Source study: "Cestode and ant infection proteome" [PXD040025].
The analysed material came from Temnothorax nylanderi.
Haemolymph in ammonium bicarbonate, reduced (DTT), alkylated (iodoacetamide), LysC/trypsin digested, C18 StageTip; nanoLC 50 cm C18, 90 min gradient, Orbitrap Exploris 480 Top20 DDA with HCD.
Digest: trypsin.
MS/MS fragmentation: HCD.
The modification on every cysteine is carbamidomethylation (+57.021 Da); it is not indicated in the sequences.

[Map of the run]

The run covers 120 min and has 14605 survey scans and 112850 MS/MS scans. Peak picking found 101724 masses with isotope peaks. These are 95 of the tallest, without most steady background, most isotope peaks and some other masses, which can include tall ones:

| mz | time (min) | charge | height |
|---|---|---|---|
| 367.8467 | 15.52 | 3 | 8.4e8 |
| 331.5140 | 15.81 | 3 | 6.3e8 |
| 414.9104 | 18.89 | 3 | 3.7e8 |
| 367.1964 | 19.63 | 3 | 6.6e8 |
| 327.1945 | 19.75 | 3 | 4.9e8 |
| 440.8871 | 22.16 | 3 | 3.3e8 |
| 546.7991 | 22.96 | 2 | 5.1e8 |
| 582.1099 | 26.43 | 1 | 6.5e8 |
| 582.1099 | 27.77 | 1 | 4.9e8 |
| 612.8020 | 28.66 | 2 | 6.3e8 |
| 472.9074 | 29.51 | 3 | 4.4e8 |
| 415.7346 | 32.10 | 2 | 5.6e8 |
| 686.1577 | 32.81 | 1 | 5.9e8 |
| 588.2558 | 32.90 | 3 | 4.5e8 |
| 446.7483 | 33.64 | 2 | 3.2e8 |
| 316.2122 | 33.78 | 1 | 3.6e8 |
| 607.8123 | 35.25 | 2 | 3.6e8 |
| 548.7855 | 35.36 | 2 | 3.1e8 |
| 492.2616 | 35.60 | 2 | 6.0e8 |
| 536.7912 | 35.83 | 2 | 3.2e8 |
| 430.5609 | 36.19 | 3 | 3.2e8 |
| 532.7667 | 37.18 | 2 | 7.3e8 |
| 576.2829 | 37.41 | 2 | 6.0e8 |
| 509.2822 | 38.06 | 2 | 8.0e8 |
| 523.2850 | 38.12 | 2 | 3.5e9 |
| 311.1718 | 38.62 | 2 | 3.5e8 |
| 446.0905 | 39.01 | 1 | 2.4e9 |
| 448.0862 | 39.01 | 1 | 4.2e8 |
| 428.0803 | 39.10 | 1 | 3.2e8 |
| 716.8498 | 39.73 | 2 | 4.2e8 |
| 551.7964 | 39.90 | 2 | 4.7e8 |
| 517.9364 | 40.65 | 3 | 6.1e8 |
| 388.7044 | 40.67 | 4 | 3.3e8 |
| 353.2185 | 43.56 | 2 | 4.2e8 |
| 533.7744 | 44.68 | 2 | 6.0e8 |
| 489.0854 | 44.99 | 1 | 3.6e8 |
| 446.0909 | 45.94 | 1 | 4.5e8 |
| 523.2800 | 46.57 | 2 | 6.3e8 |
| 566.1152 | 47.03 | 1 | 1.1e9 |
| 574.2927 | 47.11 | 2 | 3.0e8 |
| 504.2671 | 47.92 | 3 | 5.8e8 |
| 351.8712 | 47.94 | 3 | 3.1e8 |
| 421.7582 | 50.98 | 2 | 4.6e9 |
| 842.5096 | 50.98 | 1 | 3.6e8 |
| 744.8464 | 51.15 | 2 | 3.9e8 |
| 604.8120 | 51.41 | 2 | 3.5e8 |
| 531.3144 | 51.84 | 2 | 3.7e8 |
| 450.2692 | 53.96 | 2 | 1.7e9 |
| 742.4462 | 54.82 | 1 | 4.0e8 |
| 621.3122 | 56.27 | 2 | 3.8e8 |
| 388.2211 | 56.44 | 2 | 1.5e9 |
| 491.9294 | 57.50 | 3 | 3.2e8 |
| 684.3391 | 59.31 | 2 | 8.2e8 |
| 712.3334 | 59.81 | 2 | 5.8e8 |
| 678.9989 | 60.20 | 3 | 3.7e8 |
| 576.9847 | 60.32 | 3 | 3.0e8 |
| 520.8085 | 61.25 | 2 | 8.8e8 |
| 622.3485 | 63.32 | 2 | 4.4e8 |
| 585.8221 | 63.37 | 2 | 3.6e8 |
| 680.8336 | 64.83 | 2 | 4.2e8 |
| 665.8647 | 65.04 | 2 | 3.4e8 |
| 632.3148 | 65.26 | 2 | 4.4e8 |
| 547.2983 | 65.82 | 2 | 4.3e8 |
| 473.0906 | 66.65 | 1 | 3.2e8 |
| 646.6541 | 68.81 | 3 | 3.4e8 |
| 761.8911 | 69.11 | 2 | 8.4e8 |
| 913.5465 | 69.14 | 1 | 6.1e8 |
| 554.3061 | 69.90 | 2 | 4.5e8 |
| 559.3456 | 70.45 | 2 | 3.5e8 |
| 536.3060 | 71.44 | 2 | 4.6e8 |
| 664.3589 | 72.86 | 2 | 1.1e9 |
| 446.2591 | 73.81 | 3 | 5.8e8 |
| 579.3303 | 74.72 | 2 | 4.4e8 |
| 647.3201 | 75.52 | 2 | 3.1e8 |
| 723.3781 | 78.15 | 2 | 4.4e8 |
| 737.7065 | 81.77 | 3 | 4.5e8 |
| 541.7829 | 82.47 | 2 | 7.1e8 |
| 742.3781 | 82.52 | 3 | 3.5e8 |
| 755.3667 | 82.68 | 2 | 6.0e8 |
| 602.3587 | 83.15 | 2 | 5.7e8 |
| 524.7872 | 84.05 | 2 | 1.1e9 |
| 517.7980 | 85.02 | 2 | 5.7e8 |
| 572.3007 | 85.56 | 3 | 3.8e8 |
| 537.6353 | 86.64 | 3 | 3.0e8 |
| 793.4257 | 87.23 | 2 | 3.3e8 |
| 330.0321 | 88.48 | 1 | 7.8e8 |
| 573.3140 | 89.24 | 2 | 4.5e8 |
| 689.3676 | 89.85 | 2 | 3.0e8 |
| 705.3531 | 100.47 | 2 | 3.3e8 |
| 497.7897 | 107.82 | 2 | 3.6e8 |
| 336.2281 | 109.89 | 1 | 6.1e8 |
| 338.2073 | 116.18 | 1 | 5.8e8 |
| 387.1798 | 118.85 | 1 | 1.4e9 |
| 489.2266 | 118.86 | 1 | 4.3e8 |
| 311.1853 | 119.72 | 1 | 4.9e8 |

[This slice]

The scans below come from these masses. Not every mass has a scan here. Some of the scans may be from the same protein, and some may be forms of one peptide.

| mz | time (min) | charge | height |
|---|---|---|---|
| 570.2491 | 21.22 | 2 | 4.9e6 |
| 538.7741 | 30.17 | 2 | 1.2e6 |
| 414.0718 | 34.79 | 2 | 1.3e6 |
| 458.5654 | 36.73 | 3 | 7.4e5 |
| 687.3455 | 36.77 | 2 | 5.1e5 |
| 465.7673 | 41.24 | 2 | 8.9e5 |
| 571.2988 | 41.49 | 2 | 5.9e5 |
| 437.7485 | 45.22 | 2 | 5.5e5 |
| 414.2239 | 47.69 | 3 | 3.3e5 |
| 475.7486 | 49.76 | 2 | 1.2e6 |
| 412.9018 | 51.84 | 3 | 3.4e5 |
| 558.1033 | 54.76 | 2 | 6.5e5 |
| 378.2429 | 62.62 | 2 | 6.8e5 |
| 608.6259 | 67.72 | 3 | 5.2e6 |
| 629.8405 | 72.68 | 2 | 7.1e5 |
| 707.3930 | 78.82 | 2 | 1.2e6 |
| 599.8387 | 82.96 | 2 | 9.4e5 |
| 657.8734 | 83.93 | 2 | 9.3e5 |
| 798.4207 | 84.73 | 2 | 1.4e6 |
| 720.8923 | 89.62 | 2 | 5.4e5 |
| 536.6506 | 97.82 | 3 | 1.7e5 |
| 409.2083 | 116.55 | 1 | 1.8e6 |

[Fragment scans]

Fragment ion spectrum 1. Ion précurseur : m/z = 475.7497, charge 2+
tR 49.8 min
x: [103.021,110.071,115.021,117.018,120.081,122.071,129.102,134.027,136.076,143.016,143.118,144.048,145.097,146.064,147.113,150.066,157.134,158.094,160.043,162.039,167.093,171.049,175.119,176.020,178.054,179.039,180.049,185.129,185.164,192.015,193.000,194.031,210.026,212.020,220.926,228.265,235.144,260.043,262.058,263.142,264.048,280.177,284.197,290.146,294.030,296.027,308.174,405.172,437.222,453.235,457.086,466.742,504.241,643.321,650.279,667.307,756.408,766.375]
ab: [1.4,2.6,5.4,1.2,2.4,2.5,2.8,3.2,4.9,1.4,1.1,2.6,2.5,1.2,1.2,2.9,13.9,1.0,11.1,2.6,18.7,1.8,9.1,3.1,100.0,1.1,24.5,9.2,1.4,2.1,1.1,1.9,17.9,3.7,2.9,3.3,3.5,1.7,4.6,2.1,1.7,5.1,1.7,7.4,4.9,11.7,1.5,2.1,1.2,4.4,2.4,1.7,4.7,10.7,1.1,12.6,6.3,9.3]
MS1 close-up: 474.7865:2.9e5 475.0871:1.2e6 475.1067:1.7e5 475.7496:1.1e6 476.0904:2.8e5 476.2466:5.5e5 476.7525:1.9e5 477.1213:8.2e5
Top hit: ALVYVDDR (confident)
From: Beta-galactosidase (LOC112464263, A0A6J1QX70, Temnothorax curvispinosus)
Ion assignments: 136.08 = Y immonium, 157.13 = a2, 158.09 = y1-NH3, 175.12 = y1, 185.13 = b2, 284.20 = b3, 290.15 = y2, 405.17 = y3, 466.74 = parent-H2O(2+), 504.24 = y4, 650.28 = y5-NH3, 667.31 = y5, 766.38 = y6

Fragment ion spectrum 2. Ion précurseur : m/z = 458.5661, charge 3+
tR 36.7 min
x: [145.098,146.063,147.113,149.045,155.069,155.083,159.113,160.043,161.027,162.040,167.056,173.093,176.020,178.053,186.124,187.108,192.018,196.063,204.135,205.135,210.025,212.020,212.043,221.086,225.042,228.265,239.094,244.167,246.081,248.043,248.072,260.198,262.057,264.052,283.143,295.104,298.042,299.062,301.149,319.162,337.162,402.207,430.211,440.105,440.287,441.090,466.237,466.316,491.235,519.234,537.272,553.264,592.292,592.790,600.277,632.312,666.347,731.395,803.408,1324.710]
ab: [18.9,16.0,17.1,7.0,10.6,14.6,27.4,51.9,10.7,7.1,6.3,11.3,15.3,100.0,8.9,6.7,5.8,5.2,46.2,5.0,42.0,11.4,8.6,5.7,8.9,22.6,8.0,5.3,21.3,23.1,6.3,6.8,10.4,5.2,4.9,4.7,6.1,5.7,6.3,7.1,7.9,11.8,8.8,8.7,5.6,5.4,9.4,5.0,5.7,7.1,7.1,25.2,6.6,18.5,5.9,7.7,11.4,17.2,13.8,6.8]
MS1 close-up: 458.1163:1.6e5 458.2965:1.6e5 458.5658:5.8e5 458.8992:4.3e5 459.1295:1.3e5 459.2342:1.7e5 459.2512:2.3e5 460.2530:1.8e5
Top hit: ATQAAQHISFDGK (confident)
From: Trifunctional purine biosynthetic protein adenosine-3 (LOC112458747, A0A6J1Q7S3, Temnothorax curvispinosus)
Ion assignments: 145.10 = a2, 147.11 = y1, 155.08 = b2-H2O, 173.09 = b2, 186.12 = y2-H2O, 187.11 = y2-NH3, 204.14 = y2, 283.14 = b3-H2O, 301.15 = b3, 319.16 = y3, 337.16 = internal-AQH, 402.21 = y7(2+), 466.24 = y4, 537.27 = y10(2+), 553.26 = y5, 592.29 = y11-H2O(2+), 592.79 = y11-NH3(2+), 666.35 = y6, 803.41 = y7

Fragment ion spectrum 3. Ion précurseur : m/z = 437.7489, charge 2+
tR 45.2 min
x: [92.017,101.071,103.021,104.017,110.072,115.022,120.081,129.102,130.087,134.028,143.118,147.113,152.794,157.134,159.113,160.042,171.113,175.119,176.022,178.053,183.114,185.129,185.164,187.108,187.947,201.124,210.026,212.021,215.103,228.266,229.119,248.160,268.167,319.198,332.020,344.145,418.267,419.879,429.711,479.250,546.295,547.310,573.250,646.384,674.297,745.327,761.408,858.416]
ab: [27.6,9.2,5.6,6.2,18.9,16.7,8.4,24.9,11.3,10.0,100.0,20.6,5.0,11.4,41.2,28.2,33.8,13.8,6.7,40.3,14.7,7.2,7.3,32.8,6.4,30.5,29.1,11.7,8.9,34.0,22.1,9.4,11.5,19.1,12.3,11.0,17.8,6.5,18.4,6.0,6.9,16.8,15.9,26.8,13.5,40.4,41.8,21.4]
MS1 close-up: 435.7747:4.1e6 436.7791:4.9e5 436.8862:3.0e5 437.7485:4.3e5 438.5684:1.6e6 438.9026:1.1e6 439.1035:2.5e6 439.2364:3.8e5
Top hit: LDVEVATK (confident)
From: Trifunctional purine biosynthetic protein adenosine-3 (LOC112458747, A0A6J1Q7S3, Temnothorax curvispinosus)
Ion assignments: 129.10 = y1-H2O, 130.09 = y1-NH3, 147.11 = y1, 201.12 = a2, 229.12 = b2, 248.16 = y2, 319.20 = y3, 344.15 = internal-DVE, 418.27 = y4, 547.31 = y5, 646.38 = y6, 761.41 = y7

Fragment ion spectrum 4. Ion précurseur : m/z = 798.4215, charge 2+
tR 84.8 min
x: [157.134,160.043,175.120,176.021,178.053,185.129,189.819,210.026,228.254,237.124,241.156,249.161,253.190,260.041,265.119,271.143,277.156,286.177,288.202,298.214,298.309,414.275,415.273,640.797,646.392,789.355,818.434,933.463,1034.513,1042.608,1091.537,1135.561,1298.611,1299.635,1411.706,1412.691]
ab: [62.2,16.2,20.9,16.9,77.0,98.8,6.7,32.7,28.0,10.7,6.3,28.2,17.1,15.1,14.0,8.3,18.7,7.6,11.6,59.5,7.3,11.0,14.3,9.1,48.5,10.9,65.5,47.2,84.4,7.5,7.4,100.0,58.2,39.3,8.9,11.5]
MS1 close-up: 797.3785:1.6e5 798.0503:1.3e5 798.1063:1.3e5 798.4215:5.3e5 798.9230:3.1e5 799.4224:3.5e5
Top hit: ALLYTTDGN[+0.9840]SASLLR (confident)
From: Beta-galactosidase (LOC112464263, A0A6J1QX70, Temnothorax curvispinosus)
Ion assignments: 157.13 = a2, 175.12 = y1, 185.13 = b2, 237.12 = internal-YT-CO, 249.16 = internal-LY-CO, 265.12 = internal-YT, 277.16 = internal-LY, 288.20 = y2, 298.21 = b3, 640.80 = y12-H2O(2+), 646.39 = y6, 818.43 = y8, 933.46 = y9, 1034.51 = y10, 1135.56 = y11, 1298.61 = y12, 1411.71 = y13

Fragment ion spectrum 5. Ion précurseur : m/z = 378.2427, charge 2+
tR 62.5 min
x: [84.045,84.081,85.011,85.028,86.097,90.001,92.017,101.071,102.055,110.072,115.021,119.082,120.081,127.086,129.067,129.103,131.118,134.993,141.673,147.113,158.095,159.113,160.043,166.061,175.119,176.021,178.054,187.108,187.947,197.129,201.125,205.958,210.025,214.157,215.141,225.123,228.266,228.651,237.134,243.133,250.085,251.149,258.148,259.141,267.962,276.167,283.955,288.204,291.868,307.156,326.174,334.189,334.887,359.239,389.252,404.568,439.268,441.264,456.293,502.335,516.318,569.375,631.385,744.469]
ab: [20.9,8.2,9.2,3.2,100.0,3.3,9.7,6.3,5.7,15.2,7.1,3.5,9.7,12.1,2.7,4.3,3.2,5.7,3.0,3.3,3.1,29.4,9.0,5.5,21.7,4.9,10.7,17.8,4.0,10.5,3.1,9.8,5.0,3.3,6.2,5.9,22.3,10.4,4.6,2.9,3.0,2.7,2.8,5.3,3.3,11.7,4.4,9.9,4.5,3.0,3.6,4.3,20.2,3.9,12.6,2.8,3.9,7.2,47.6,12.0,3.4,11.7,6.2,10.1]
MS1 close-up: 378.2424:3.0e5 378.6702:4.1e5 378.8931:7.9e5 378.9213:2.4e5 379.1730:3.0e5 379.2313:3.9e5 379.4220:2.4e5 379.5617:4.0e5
Top hit: SVIPALR (probable)
From: Trifunctional purine biosynthetic protein adenosine-3 (LOC112458747, A0A6J1Q7S3, Temnothorax curvispinosus)
Ion assignments: 86.10 = L/I immonium, 158.10 = y1-NH3, 159.11 = a2, 175.12 = y1, 187.11 = b2, 228.65 = y4(2+), 288.20 = y2, 359.24 = y3, 439.27 = y4-NH3, 456.29 = y4, 569.38 = y5

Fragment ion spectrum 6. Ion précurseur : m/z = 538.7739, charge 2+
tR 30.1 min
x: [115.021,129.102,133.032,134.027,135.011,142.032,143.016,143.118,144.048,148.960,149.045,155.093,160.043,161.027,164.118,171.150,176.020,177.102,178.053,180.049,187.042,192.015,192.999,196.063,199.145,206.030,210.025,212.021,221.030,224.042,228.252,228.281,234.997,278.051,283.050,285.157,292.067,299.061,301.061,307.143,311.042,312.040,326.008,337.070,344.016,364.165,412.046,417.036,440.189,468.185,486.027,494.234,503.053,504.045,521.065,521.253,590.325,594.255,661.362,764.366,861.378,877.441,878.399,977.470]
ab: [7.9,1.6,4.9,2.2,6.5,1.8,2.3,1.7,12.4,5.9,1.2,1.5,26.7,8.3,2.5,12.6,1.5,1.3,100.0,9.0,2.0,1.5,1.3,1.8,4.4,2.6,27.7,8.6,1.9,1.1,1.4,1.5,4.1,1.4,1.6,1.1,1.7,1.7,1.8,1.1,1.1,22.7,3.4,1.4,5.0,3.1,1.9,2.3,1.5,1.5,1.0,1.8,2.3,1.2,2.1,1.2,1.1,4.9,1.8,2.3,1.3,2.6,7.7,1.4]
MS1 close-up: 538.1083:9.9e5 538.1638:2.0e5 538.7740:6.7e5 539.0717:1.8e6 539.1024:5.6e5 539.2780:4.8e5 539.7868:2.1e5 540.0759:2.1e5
Top hit: VVNGITEGCK (probable)
From: Trifunctional purine biosynthetic protein adenosine-3 (LOC112458747, A0A6J1Q7S3, Temnothorax curvispinosus)
Ion assignments: 129.10 = y1-H2O, 171.15 = a2, 199.15 = b2, 307.14 = y2, 364.17 = y3, 594.26 = y5, 764.37 = y7, 861.38 = y8-NH3, 878.40 = y8, 977.47 = y9

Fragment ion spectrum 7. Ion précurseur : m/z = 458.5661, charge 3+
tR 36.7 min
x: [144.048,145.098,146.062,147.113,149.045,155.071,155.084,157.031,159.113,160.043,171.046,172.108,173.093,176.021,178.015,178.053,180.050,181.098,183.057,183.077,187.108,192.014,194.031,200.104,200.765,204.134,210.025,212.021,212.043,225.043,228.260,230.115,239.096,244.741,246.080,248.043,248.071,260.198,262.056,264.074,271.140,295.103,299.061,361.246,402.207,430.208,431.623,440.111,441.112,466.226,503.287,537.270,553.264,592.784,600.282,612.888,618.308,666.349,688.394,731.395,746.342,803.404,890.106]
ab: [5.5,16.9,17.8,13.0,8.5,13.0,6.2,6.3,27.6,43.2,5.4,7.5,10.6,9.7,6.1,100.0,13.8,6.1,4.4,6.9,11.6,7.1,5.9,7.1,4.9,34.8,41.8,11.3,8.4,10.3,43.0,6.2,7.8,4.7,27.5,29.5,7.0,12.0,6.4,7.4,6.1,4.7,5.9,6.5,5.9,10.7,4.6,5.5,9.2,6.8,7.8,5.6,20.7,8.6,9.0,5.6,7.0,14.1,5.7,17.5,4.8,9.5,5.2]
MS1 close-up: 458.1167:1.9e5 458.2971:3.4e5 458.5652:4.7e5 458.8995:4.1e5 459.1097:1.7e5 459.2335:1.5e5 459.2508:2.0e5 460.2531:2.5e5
Same precursor as scan 2 and at about the same time. The peaks in common include scan 2's y1, y2, y4, y5, y6, y7, y7(2+) and y10(2+).
Top hit: ATQAAQHISFDGK (confident)
From: Trifunctional purine biosynthetic protein adenosine-3 (LOC112458747, A0A6J1Q7S3, Temnothorax curvispinosus)
Ion assignments: 145.10 = a2, 147.11 = y1, 155.08 = b2-H2O, 173.09 = b2, 187.11 = y2-NH3, 204.13 = y2, 271.14 = internal-QAA, 402.21 = y7(2+), 466.23 = y4, 537.27 = y10(2+), 553.26 = y5, 592.78 = y11-NH3(2+), 666.35 = y6, 803.40 = y7

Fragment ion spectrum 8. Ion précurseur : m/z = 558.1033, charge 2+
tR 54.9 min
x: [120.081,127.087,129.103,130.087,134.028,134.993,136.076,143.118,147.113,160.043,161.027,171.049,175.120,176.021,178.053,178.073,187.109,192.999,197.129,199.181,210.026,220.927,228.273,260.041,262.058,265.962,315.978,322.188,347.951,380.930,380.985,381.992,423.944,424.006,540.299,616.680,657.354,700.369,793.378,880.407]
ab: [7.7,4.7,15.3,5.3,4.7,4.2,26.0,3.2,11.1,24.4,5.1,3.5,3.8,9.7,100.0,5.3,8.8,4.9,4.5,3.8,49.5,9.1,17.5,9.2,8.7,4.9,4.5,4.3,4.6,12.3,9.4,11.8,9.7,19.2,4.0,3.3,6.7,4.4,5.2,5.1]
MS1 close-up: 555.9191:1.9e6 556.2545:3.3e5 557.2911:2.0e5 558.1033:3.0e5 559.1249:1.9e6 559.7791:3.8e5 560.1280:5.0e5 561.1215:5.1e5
Top hit: unknown

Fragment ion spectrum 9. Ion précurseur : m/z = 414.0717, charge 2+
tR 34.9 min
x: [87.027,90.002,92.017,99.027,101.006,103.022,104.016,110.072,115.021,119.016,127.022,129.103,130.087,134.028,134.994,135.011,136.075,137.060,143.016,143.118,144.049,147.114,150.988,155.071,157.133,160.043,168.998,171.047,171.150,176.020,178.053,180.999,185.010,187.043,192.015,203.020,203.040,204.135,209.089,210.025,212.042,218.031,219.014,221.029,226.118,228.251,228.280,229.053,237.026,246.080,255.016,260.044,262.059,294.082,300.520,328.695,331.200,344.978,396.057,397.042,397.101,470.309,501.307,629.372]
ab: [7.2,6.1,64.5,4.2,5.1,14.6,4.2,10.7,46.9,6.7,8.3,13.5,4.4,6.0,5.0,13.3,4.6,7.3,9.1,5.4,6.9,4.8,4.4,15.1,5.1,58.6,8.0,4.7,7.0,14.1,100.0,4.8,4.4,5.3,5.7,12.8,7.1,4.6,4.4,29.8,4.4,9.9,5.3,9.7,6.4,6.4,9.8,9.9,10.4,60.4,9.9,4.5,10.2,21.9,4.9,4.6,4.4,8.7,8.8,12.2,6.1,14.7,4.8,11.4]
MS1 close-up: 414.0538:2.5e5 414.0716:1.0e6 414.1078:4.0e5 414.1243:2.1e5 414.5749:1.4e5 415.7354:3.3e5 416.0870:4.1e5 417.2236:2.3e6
Top hit: no reliable match

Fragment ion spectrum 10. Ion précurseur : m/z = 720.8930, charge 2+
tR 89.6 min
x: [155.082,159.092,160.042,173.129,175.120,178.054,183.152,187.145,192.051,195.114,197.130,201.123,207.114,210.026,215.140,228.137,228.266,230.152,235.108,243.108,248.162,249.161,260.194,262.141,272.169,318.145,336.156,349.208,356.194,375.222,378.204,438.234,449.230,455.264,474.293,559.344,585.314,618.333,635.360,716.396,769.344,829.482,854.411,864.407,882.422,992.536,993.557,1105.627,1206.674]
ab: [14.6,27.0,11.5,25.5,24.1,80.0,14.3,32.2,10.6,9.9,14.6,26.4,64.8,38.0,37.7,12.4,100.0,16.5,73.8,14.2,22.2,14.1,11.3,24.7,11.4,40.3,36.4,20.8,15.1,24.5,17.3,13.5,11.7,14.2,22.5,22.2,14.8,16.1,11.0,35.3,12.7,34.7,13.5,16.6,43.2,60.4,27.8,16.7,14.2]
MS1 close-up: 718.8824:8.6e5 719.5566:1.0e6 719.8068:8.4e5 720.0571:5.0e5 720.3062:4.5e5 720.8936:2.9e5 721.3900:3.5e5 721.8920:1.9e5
Top hit: YATLYLNQVLDK (confident)
From: Beta-galactosidase (LOC112464263, A0A6J1QX70, Temnothorax curvispinosus)
Ion assignments: 207.11 = a2, 235.11 = b2, 262.14 = y2, 318.15 = b3-H2O, 336.16 = b3, 356.19 = internal-LNQ, 375.22 = y3, 378.20 = internal-TLY, 455.26 = internal-LNQV, 474.29 = y4, 716.40 = y6, 829.48 = y7, 992.54 = y8, 1105.63 = y9, 1206.67 = y10

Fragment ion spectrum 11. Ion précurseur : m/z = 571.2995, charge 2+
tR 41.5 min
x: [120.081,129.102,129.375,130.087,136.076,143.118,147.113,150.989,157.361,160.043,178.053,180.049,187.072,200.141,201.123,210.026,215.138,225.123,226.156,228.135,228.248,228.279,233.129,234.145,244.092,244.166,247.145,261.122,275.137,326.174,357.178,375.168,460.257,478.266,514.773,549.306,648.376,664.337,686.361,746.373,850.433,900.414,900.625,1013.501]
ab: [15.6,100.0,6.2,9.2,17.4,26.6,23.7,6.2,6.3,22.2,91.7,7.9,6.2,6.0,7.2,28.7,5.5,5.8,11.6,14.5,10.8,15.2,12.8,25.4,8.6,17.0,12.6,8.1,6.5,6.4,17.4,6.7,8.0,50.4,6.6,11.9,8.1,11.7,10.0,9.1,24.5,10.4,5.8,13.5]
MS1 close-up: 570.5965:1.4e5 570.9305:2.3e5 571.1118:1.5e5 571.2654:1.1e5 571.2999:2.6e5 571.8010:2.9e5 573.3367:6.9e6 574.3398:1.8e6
Top hit: KYSDVAPFSK (confident)
From: Trifunctional purine biosynthetic protein adenosine-3 (LOC112458747, A0A6J1Q7S3, Temnothorax curvispinosus)
Ion assignments: 120.08 = F immonium, 129.10 = y1-H2O, 130.09 = y1-NH3, 136.08 = Y immonium, 147.11 = y1, 234.15 = y2, 275.14 = b2-NH3, 460.26 = y4-H2O, 478.27 = y4, 549.31 = y5, 648.38 = y6, 664.34 = b6, 746.37 = y7-NH3, 850.43 = y8, 1013.50 = y9

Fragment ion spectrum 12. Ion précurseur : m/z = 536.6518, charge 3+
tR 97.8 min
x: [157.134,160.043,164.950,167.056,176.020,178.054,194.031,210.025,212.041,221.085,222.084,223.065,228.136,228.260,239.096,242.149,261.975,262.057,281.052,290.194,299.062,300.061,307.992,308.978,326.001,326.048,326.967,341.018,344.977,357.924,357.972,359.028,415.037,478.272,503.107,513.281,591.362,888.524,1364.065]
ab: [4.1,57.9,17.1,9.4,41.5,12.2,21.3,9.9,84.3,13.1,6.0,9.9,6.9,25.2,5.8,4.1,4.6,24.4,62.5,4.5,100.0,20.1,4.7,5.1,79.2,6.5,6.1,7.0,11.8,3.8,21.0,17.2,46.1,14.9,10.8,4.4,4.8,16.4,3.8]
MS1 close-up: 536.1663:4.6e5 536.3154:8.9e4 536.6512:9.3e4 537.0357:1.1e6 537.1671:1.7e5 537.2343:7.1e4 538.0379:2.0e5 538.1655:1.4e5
Top hit: GALLNIHPSLLPSFK selected as M+1 (likely)
From: Trifunctional purine biosynthetic protein adenosine-3 (LOC112458747, A0A6J1Q7S3, Temnothorax curvispinosus), if the peptide is right
Ion assignments: 242.15 = b3, 478.27 = y4, 591.36 = y5, 888.52 = y8

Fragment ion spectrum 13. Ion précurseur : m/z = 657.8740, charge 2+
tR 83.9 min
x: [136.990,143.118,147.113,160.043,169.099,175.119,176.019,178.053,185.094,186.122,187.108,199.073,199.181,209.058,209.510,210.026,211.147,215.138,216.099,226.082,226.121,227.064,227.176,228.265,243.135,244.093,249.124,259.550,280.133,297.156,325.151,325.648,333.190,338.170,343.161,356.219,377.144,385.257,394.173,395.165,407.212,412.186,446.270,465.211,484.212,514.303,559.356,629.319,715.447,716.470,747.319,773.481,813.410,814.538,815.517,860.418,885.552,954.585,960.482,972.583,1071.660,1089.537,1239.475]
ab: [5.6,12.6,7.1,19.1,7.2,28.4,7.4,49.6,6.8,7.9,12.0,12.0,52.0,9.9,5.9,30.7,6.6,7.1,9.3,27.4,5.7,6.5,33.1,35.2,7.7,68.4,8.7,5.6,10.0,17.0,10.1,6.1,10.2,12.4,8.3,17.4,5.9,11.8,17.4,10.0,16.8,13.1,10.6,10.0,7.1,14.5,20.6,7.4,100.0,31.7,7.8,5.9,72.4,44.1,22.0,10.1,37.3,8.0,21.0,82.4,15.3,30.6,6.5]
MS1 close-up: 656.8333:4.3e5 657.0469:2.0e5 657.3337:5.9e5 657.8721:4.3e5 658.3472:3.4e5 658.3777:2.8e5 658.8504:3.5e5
Top hit: ENVSAVGVILASR (confident)
From: Trifunctional purine biosynthetic protein adenosine-3 (LOC112458747, A0A6J1Q7S3, Temnothorax curvispinosus)
Ion assignments: 175.12 = y1, 216.10 = a2, 226.08 = b2-H2O, 227.06 = b2-NH3, 244.09 = b2, 325.15 = b3-H2O, 333.19 = y3, 343.16 = b3, 412.19 = b4-H2O, 446.27 = y4, 559.36 = y5, 715.45 = y7, 885.55 = y9, 972.58 = y10, 1071.66 = y11

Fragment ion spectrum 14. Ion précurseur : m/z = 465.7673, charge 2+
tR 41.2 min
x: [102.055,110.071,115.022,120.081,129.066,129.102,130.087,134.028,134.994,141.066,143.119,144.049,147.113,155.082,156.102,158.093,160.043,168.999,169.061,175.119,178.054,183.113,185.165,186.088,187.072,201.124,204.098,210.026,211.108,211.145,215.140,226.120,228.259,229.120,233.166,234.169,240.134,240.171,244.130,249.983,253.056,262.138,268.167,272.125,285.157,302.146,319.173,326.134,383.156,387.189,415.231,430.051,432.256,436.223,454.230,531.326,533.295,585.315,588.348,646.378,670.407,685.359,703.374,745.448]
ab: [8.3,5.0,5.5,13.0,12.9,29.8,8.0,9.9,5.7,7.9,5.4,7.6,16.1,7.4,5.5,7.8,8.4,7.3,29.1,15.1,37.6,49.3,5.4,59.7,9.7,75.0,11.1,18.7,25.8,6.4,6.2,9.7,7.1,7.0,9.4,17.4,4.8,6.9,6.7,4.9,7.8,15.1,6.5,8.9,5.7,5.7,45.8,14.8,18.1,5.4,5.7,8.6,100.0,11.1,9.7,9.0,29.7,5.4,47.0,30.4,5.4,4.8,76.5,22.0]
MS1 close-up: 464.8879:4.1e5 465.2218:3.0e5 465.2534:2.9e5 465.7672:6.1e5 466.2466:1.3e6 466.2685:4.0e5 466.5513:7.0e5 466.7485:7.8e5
Top hit: GQVITGIDK (confident)
From: Trifunctional purine biosynthetic protein adenosine-3 (LOC112458747, A0A6J1Q7S3, Temnothorax curvispinosus)
Ion assignments: 129.10 = y1-H2O, 130.09 = y1-NH3, 147.11 = y1, 158.09 = a2, 169.06 = b2-NH3, 186.09 = b2, 244.13 = y2-H2O, 262.14 = y2, 285.16 = b3, 387.19 = internal-TGID, 533.30 = y5, 646.38 = y6, 745.45 = y7

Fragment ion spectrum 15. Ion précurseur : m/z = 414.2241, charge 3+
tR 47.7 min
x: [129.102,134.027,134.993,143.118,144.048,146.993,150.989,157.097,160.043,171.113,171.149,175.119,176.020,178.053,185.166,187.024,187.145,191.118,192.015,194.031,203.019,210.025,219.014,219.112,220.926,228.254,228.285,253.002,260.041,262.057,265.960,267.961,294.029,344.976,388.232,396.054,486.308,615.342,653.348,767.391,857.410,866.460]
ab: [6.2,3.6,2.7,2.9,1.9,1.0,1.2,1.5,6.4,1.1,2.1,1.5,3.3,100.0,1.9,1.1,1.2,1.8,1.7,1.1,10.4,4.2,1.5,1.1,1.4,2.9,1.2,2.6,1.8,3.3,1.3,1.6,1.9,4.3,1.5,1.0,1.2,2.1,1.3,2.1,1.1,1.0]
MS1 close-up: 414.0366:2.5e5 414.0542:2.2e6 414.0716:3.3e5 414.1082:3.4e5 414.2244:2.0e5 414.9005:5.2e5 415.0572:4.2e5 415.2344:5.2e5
Top hit: GVAFVNGHNLGR (probable)
From: Beta-galactosidase (LOC112464263, A0A6J1QX70, Temnothorax curvispinosus)
Ion assignments: 129.10 = a2, 157.10 = b2, 175.12 = y1, 653.35 = y6, 767.39 = y7, 866.46 = y8

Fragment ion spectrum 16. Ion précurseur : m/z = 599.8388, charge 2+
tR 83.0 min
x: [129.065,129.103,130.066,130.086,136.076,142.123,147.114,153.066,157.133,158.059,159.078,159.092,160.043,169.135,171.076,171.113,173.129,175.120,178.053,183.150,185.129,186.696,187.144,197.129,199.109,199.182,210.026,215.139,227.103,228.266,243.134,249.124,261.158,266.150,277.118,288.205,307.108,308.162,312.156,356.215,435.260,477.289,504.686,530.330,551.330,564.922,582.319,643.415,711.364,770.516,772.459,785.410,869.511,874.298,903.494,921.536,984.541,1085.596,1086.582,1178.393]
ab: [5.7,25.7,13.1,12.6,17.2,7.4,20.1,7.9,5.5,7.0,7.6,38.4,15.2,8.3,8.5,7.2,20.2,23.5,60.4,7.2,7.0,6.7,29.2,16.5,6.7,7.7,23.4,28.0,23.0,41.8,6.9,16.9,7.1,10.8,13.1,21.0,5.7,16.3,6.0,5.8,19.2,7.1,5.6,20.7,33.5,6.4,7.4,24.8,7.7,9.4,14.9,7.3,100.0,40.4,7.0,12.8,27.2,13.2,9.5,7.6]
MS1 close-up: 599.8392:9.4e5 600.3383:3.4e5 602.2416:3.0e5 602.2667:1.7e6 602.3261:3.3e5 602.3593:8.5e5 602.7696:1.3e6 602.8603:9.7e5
Top hit: ITDPEILELR (confident)
From: 5-oxoprolinase (LOC112467015, A0A6J1RED9, Temnothorax curvispinosus)
Ion assignments: 175.12 = y1, 187.14 = a2, 197.13 = b2-H2O, 215.14 = b2, 288.21 = y2, 312.16 = b3-H2O, 435.26 = y7(2+), 530.33 = y4, 582.32 = internal-PEILE, 643.42 = y5, 772.46 = y6, 869.51 = y7, 984.54 = y8, 1085.60 = y9

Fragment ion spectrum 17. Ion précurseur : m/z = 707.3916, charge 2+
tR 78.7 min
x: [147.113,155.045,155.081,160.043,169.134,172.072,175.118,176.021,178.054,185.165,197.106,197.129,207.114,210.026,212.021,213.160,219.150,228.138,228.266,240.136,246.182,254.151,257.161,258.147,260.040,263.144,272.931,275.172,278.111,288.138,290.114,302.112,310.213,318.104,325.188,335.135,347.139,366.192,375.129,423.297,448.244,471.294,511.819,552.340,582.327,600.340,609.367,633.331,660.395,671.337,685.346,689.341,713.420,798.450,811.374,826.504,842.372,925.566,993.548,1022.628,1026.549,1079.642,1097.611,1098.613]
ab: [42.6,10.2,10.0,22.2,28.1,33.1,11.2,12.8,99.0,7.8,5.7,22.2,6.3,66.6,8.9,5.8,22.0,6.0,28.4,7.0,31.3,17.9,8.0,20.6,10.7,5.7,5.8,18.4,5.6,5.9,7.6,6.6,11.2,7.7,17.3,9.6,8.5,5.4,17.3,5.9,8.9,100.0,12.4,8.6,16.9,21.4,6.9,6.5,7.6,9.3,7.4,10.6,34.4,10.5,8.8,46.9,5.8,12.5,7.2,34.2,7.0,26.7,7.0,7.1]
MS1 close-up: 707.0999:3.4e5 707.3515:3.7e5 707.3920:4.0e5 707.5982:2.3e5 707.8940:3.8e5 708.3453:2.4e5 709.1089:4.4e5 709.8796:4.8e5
Top hit: GNYGPVLLEPVQK (confident)
From: Beta-galactosidase (LOC112464263, A0A6J1QX70, Temnothorax curvispinosus)
Ion assignments: 147.11 = y1, 155.05 = b2-NH3, 155.08 = internal-GP, 169.13 = internal-PV-CO, 172.07 = b2, 185.17 = internal-VL-CO, 197.13 = internal-PV, 213.16 = internal-VL, 254.15 = internal-GPV, 257.16 = y2-H2O, 258.15 = y2-NH3, 275.17 = y2, 310.21 = internal-PVL, 318.10 = b3-NH3, 325.19 = internal-PVQ, 335.14 = b3, 375.13 = b4-NH3, 423.30 = internal-PVLL, 471.29 = y4, 511.82 = y9(2+), 552.34 = internal-PVLLE, 582.33 = y5-H2O, 600.34 = y5, 713.42 = y6, 826.50 = y7, 925.57 = y8, 1022.63 = y9, 1079.64 = y10

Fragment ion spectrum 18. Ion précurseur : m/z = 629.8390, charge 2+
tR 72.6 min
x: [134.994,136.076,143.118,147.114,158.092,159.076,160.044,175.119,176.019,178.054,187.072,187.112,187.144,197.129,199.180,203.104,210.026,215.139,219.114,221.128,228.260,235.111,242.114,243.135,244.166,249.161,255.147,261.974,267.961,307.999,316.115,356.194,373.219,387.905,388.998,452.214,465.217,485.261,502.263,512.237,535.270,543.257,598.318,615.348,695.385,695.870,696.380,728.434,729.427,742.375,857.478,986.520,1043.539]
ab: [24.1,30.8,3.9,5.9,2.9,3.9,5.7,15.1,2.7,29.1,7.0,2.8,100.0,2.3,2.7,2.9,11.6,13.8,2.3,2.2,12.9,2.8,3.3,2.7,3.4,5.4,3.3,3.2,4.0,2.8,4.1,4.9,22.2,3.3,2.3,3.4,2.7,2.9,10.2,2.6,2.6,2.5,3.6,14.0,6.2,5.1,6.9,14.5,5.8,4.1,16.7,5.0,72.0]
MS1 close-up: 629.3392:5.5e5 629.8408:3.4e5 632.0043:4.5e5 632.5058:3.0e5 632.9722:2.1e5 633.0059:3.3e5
Top hit: TIGEELLEPTR selected as M+1 (confident)
From: Trifunctional purine biosynthetic protein adenosine-3 (LOC112458747, A0A6J1Q7S3, Temnothorax curvispinosus)
Ion assignments: 158.09 = y1-NH3, 159.08 = internal-GE-CO, 175.12 = y1, 187.07 = internal-GE, 187.14 = a2, 197.13 = b2-H2O, 215.14 = b2, 243.14 = internal-EL, 244.17 = a3, 316.12 = internal-GEE, 356.19 = y3-NH3, 373.22 = y3, 485.26 = internal-EELL, 502.26 = y4, 512.24 = b5-H2O, 598.32 = y5-NH3, 615.35 = y5, 728.43 = y6, 857.48 = y7, 986.52 = y8, 1043.54 = y9

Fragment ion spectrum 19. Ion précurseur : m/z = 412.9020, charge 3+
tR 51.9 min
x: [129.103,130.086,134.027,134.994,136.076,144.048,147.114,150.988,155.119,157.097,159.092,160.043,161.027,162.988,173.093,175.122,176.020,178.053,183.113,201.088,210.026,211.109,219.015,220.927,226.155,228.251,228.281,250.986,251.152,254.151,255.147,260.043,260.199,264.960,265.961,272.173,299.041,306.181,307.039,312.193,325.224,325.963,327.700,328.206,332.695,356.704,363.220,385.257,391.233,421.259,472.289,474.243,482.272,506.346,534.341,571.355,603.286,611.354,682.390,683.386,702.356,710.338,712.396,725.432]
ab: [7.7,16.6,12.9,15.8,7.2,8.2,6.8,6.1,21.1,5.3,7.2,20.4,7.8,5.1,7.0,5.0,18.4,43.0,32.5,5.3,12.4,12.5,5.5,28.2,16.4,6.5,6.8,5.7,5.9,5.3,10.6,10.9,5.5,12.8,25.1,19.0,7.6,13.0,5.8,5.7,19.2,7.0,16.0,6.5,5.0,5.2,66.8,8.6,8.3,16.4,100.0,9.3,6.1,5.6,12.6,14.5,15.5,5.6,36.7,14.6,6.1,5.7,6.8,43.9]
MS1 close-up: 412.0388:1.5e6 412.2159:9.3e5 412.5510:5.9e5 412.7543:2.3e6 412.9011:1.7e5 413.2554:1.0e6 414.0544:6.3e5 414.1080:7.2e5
Top hit: HLGLLVENQGR selected as M+1 (likely)
From: Beta-galactosidase (LOC112464263, A0A6J1QX70, Temnothorax curvispinosus), if the peptide is right
Ion assignments: 175.12 = y1, 251.15 = b2, 421.26 = b4, 474.24 = y4, 506.35 = a5, 534.34 = b5, 603.29 = y5, 702.36 = y6

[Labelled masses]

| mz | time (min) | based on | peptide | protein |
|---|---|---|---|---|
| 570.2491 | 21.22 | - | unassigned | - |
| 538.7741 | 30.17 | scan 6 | VVNGITEGCK | Trifunctional purine biosynthetic protein adenosine-3 (A0A6J1Q7S3) |
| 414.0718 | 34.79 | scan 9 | unassigned | - |
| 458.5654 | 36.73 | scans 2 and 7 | ATQAAQHISFDGK | Trifunctional purine biosynthetic protein adenosine-3 (A0A6J1Q7S3) |
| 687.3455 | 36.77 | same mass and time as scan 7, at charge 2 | ATQAAQHISFDGK | Trifunctional purine biosynthetic protein adenosine-3 (A0A6J1Q7S3) |
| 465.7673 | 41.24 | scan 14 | GQVITGIDK | Trifunctional purine biosynthetic protein adenosine-3 (A0A6J1Q7S3) |
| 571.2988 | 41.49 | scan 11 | KYSDVAPFSK | Trifunctional purine biosynthetic protein adenosine-3 (A0A6J1Q7S3) |
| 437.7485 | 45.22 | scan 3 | LDVEVATK | Trifunctional purine biosynthetic protein adenosine-3 (A0A6J1Q7S3) |
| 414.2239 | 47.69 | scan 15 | GVAFVNGHNLGR | Beta-galactosidase (A0A6J1QX70) |
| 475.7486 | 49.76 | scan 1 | ALVYVDDR | Beta-galactosidase (A0A6J1QX70) |
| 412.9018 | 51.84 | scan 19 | HLGLLVENQGR selected as M+1 (uncertain) | Beta-galactosidase (A0A6J1QX70), if the peptide is right |
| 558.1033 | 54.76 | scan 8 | unassigned | - |
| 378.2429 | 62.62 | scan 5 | SVIPALR | Trifunctional purine biosynthetic protein adenosine-3 (A0A6J1Q7S3) |
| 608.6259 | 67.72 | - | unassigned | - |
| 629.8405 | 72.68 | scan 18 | TIGEELLEPTR selected as M+1 | Trifunctional purine biosynthetic protein adenosine-3 (A0A6J1Q7S3) |
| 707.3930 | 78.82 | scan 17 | GNYGPVLLEPVQK | Beta-galactosidase (A0A6J1QX70) |
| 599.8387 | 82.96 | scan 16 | ITDPEILELR | 5-oxoprolinase (A0A6J1RED9) |
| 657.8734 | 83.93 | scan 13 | ENVSAVGVILASR | Trifunctional purine biosynthetic protein adenosine-3 (A0A6J1Q7S3) |
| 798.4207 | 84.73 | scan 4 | ALLYTTDGN[+0.9840]SASLLR | Beta-galactosidase (A0A6J1QX70) |
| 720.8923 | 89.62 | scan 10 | YATLYLNQVLDK | Beta-galactosidase (A0A6J1QX70) |
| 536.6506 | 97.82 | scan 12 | GALLNIHPSLLPSFK selected as M+1 (uncertain) | Trifunctional purine biosynthetic protein adenosine-3 (A0A6J1Q7S3), if the peptide is right |
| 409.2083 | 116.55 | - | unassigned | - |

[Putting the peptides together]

- Scans 1, 4, 10, 15 and 17: 5 peptides of Beta-galactosidase (LOC112464263, A0A6J1QX70, Temnothorax curvispinosus). These scans cover residues 161-172, 219-233, 379-391, 446-453 and 568-579 of its 627 residues. Scan 19 may belong here too.
- Scans 2, 3, 5, 6, 7, 11, 13, 14 and 18: 8 peptides of Trifunctional purine biosynthetic protein adenosine-3 (LOC112458747, A0A6J1Q7S3, Temnothorax curvispinosus). These scans cover residues 331-343, 352-360, 406-418, 547-564, 641-650, 654-664 and 669-675 of its 1007 residues. Scan 12 may belong here too.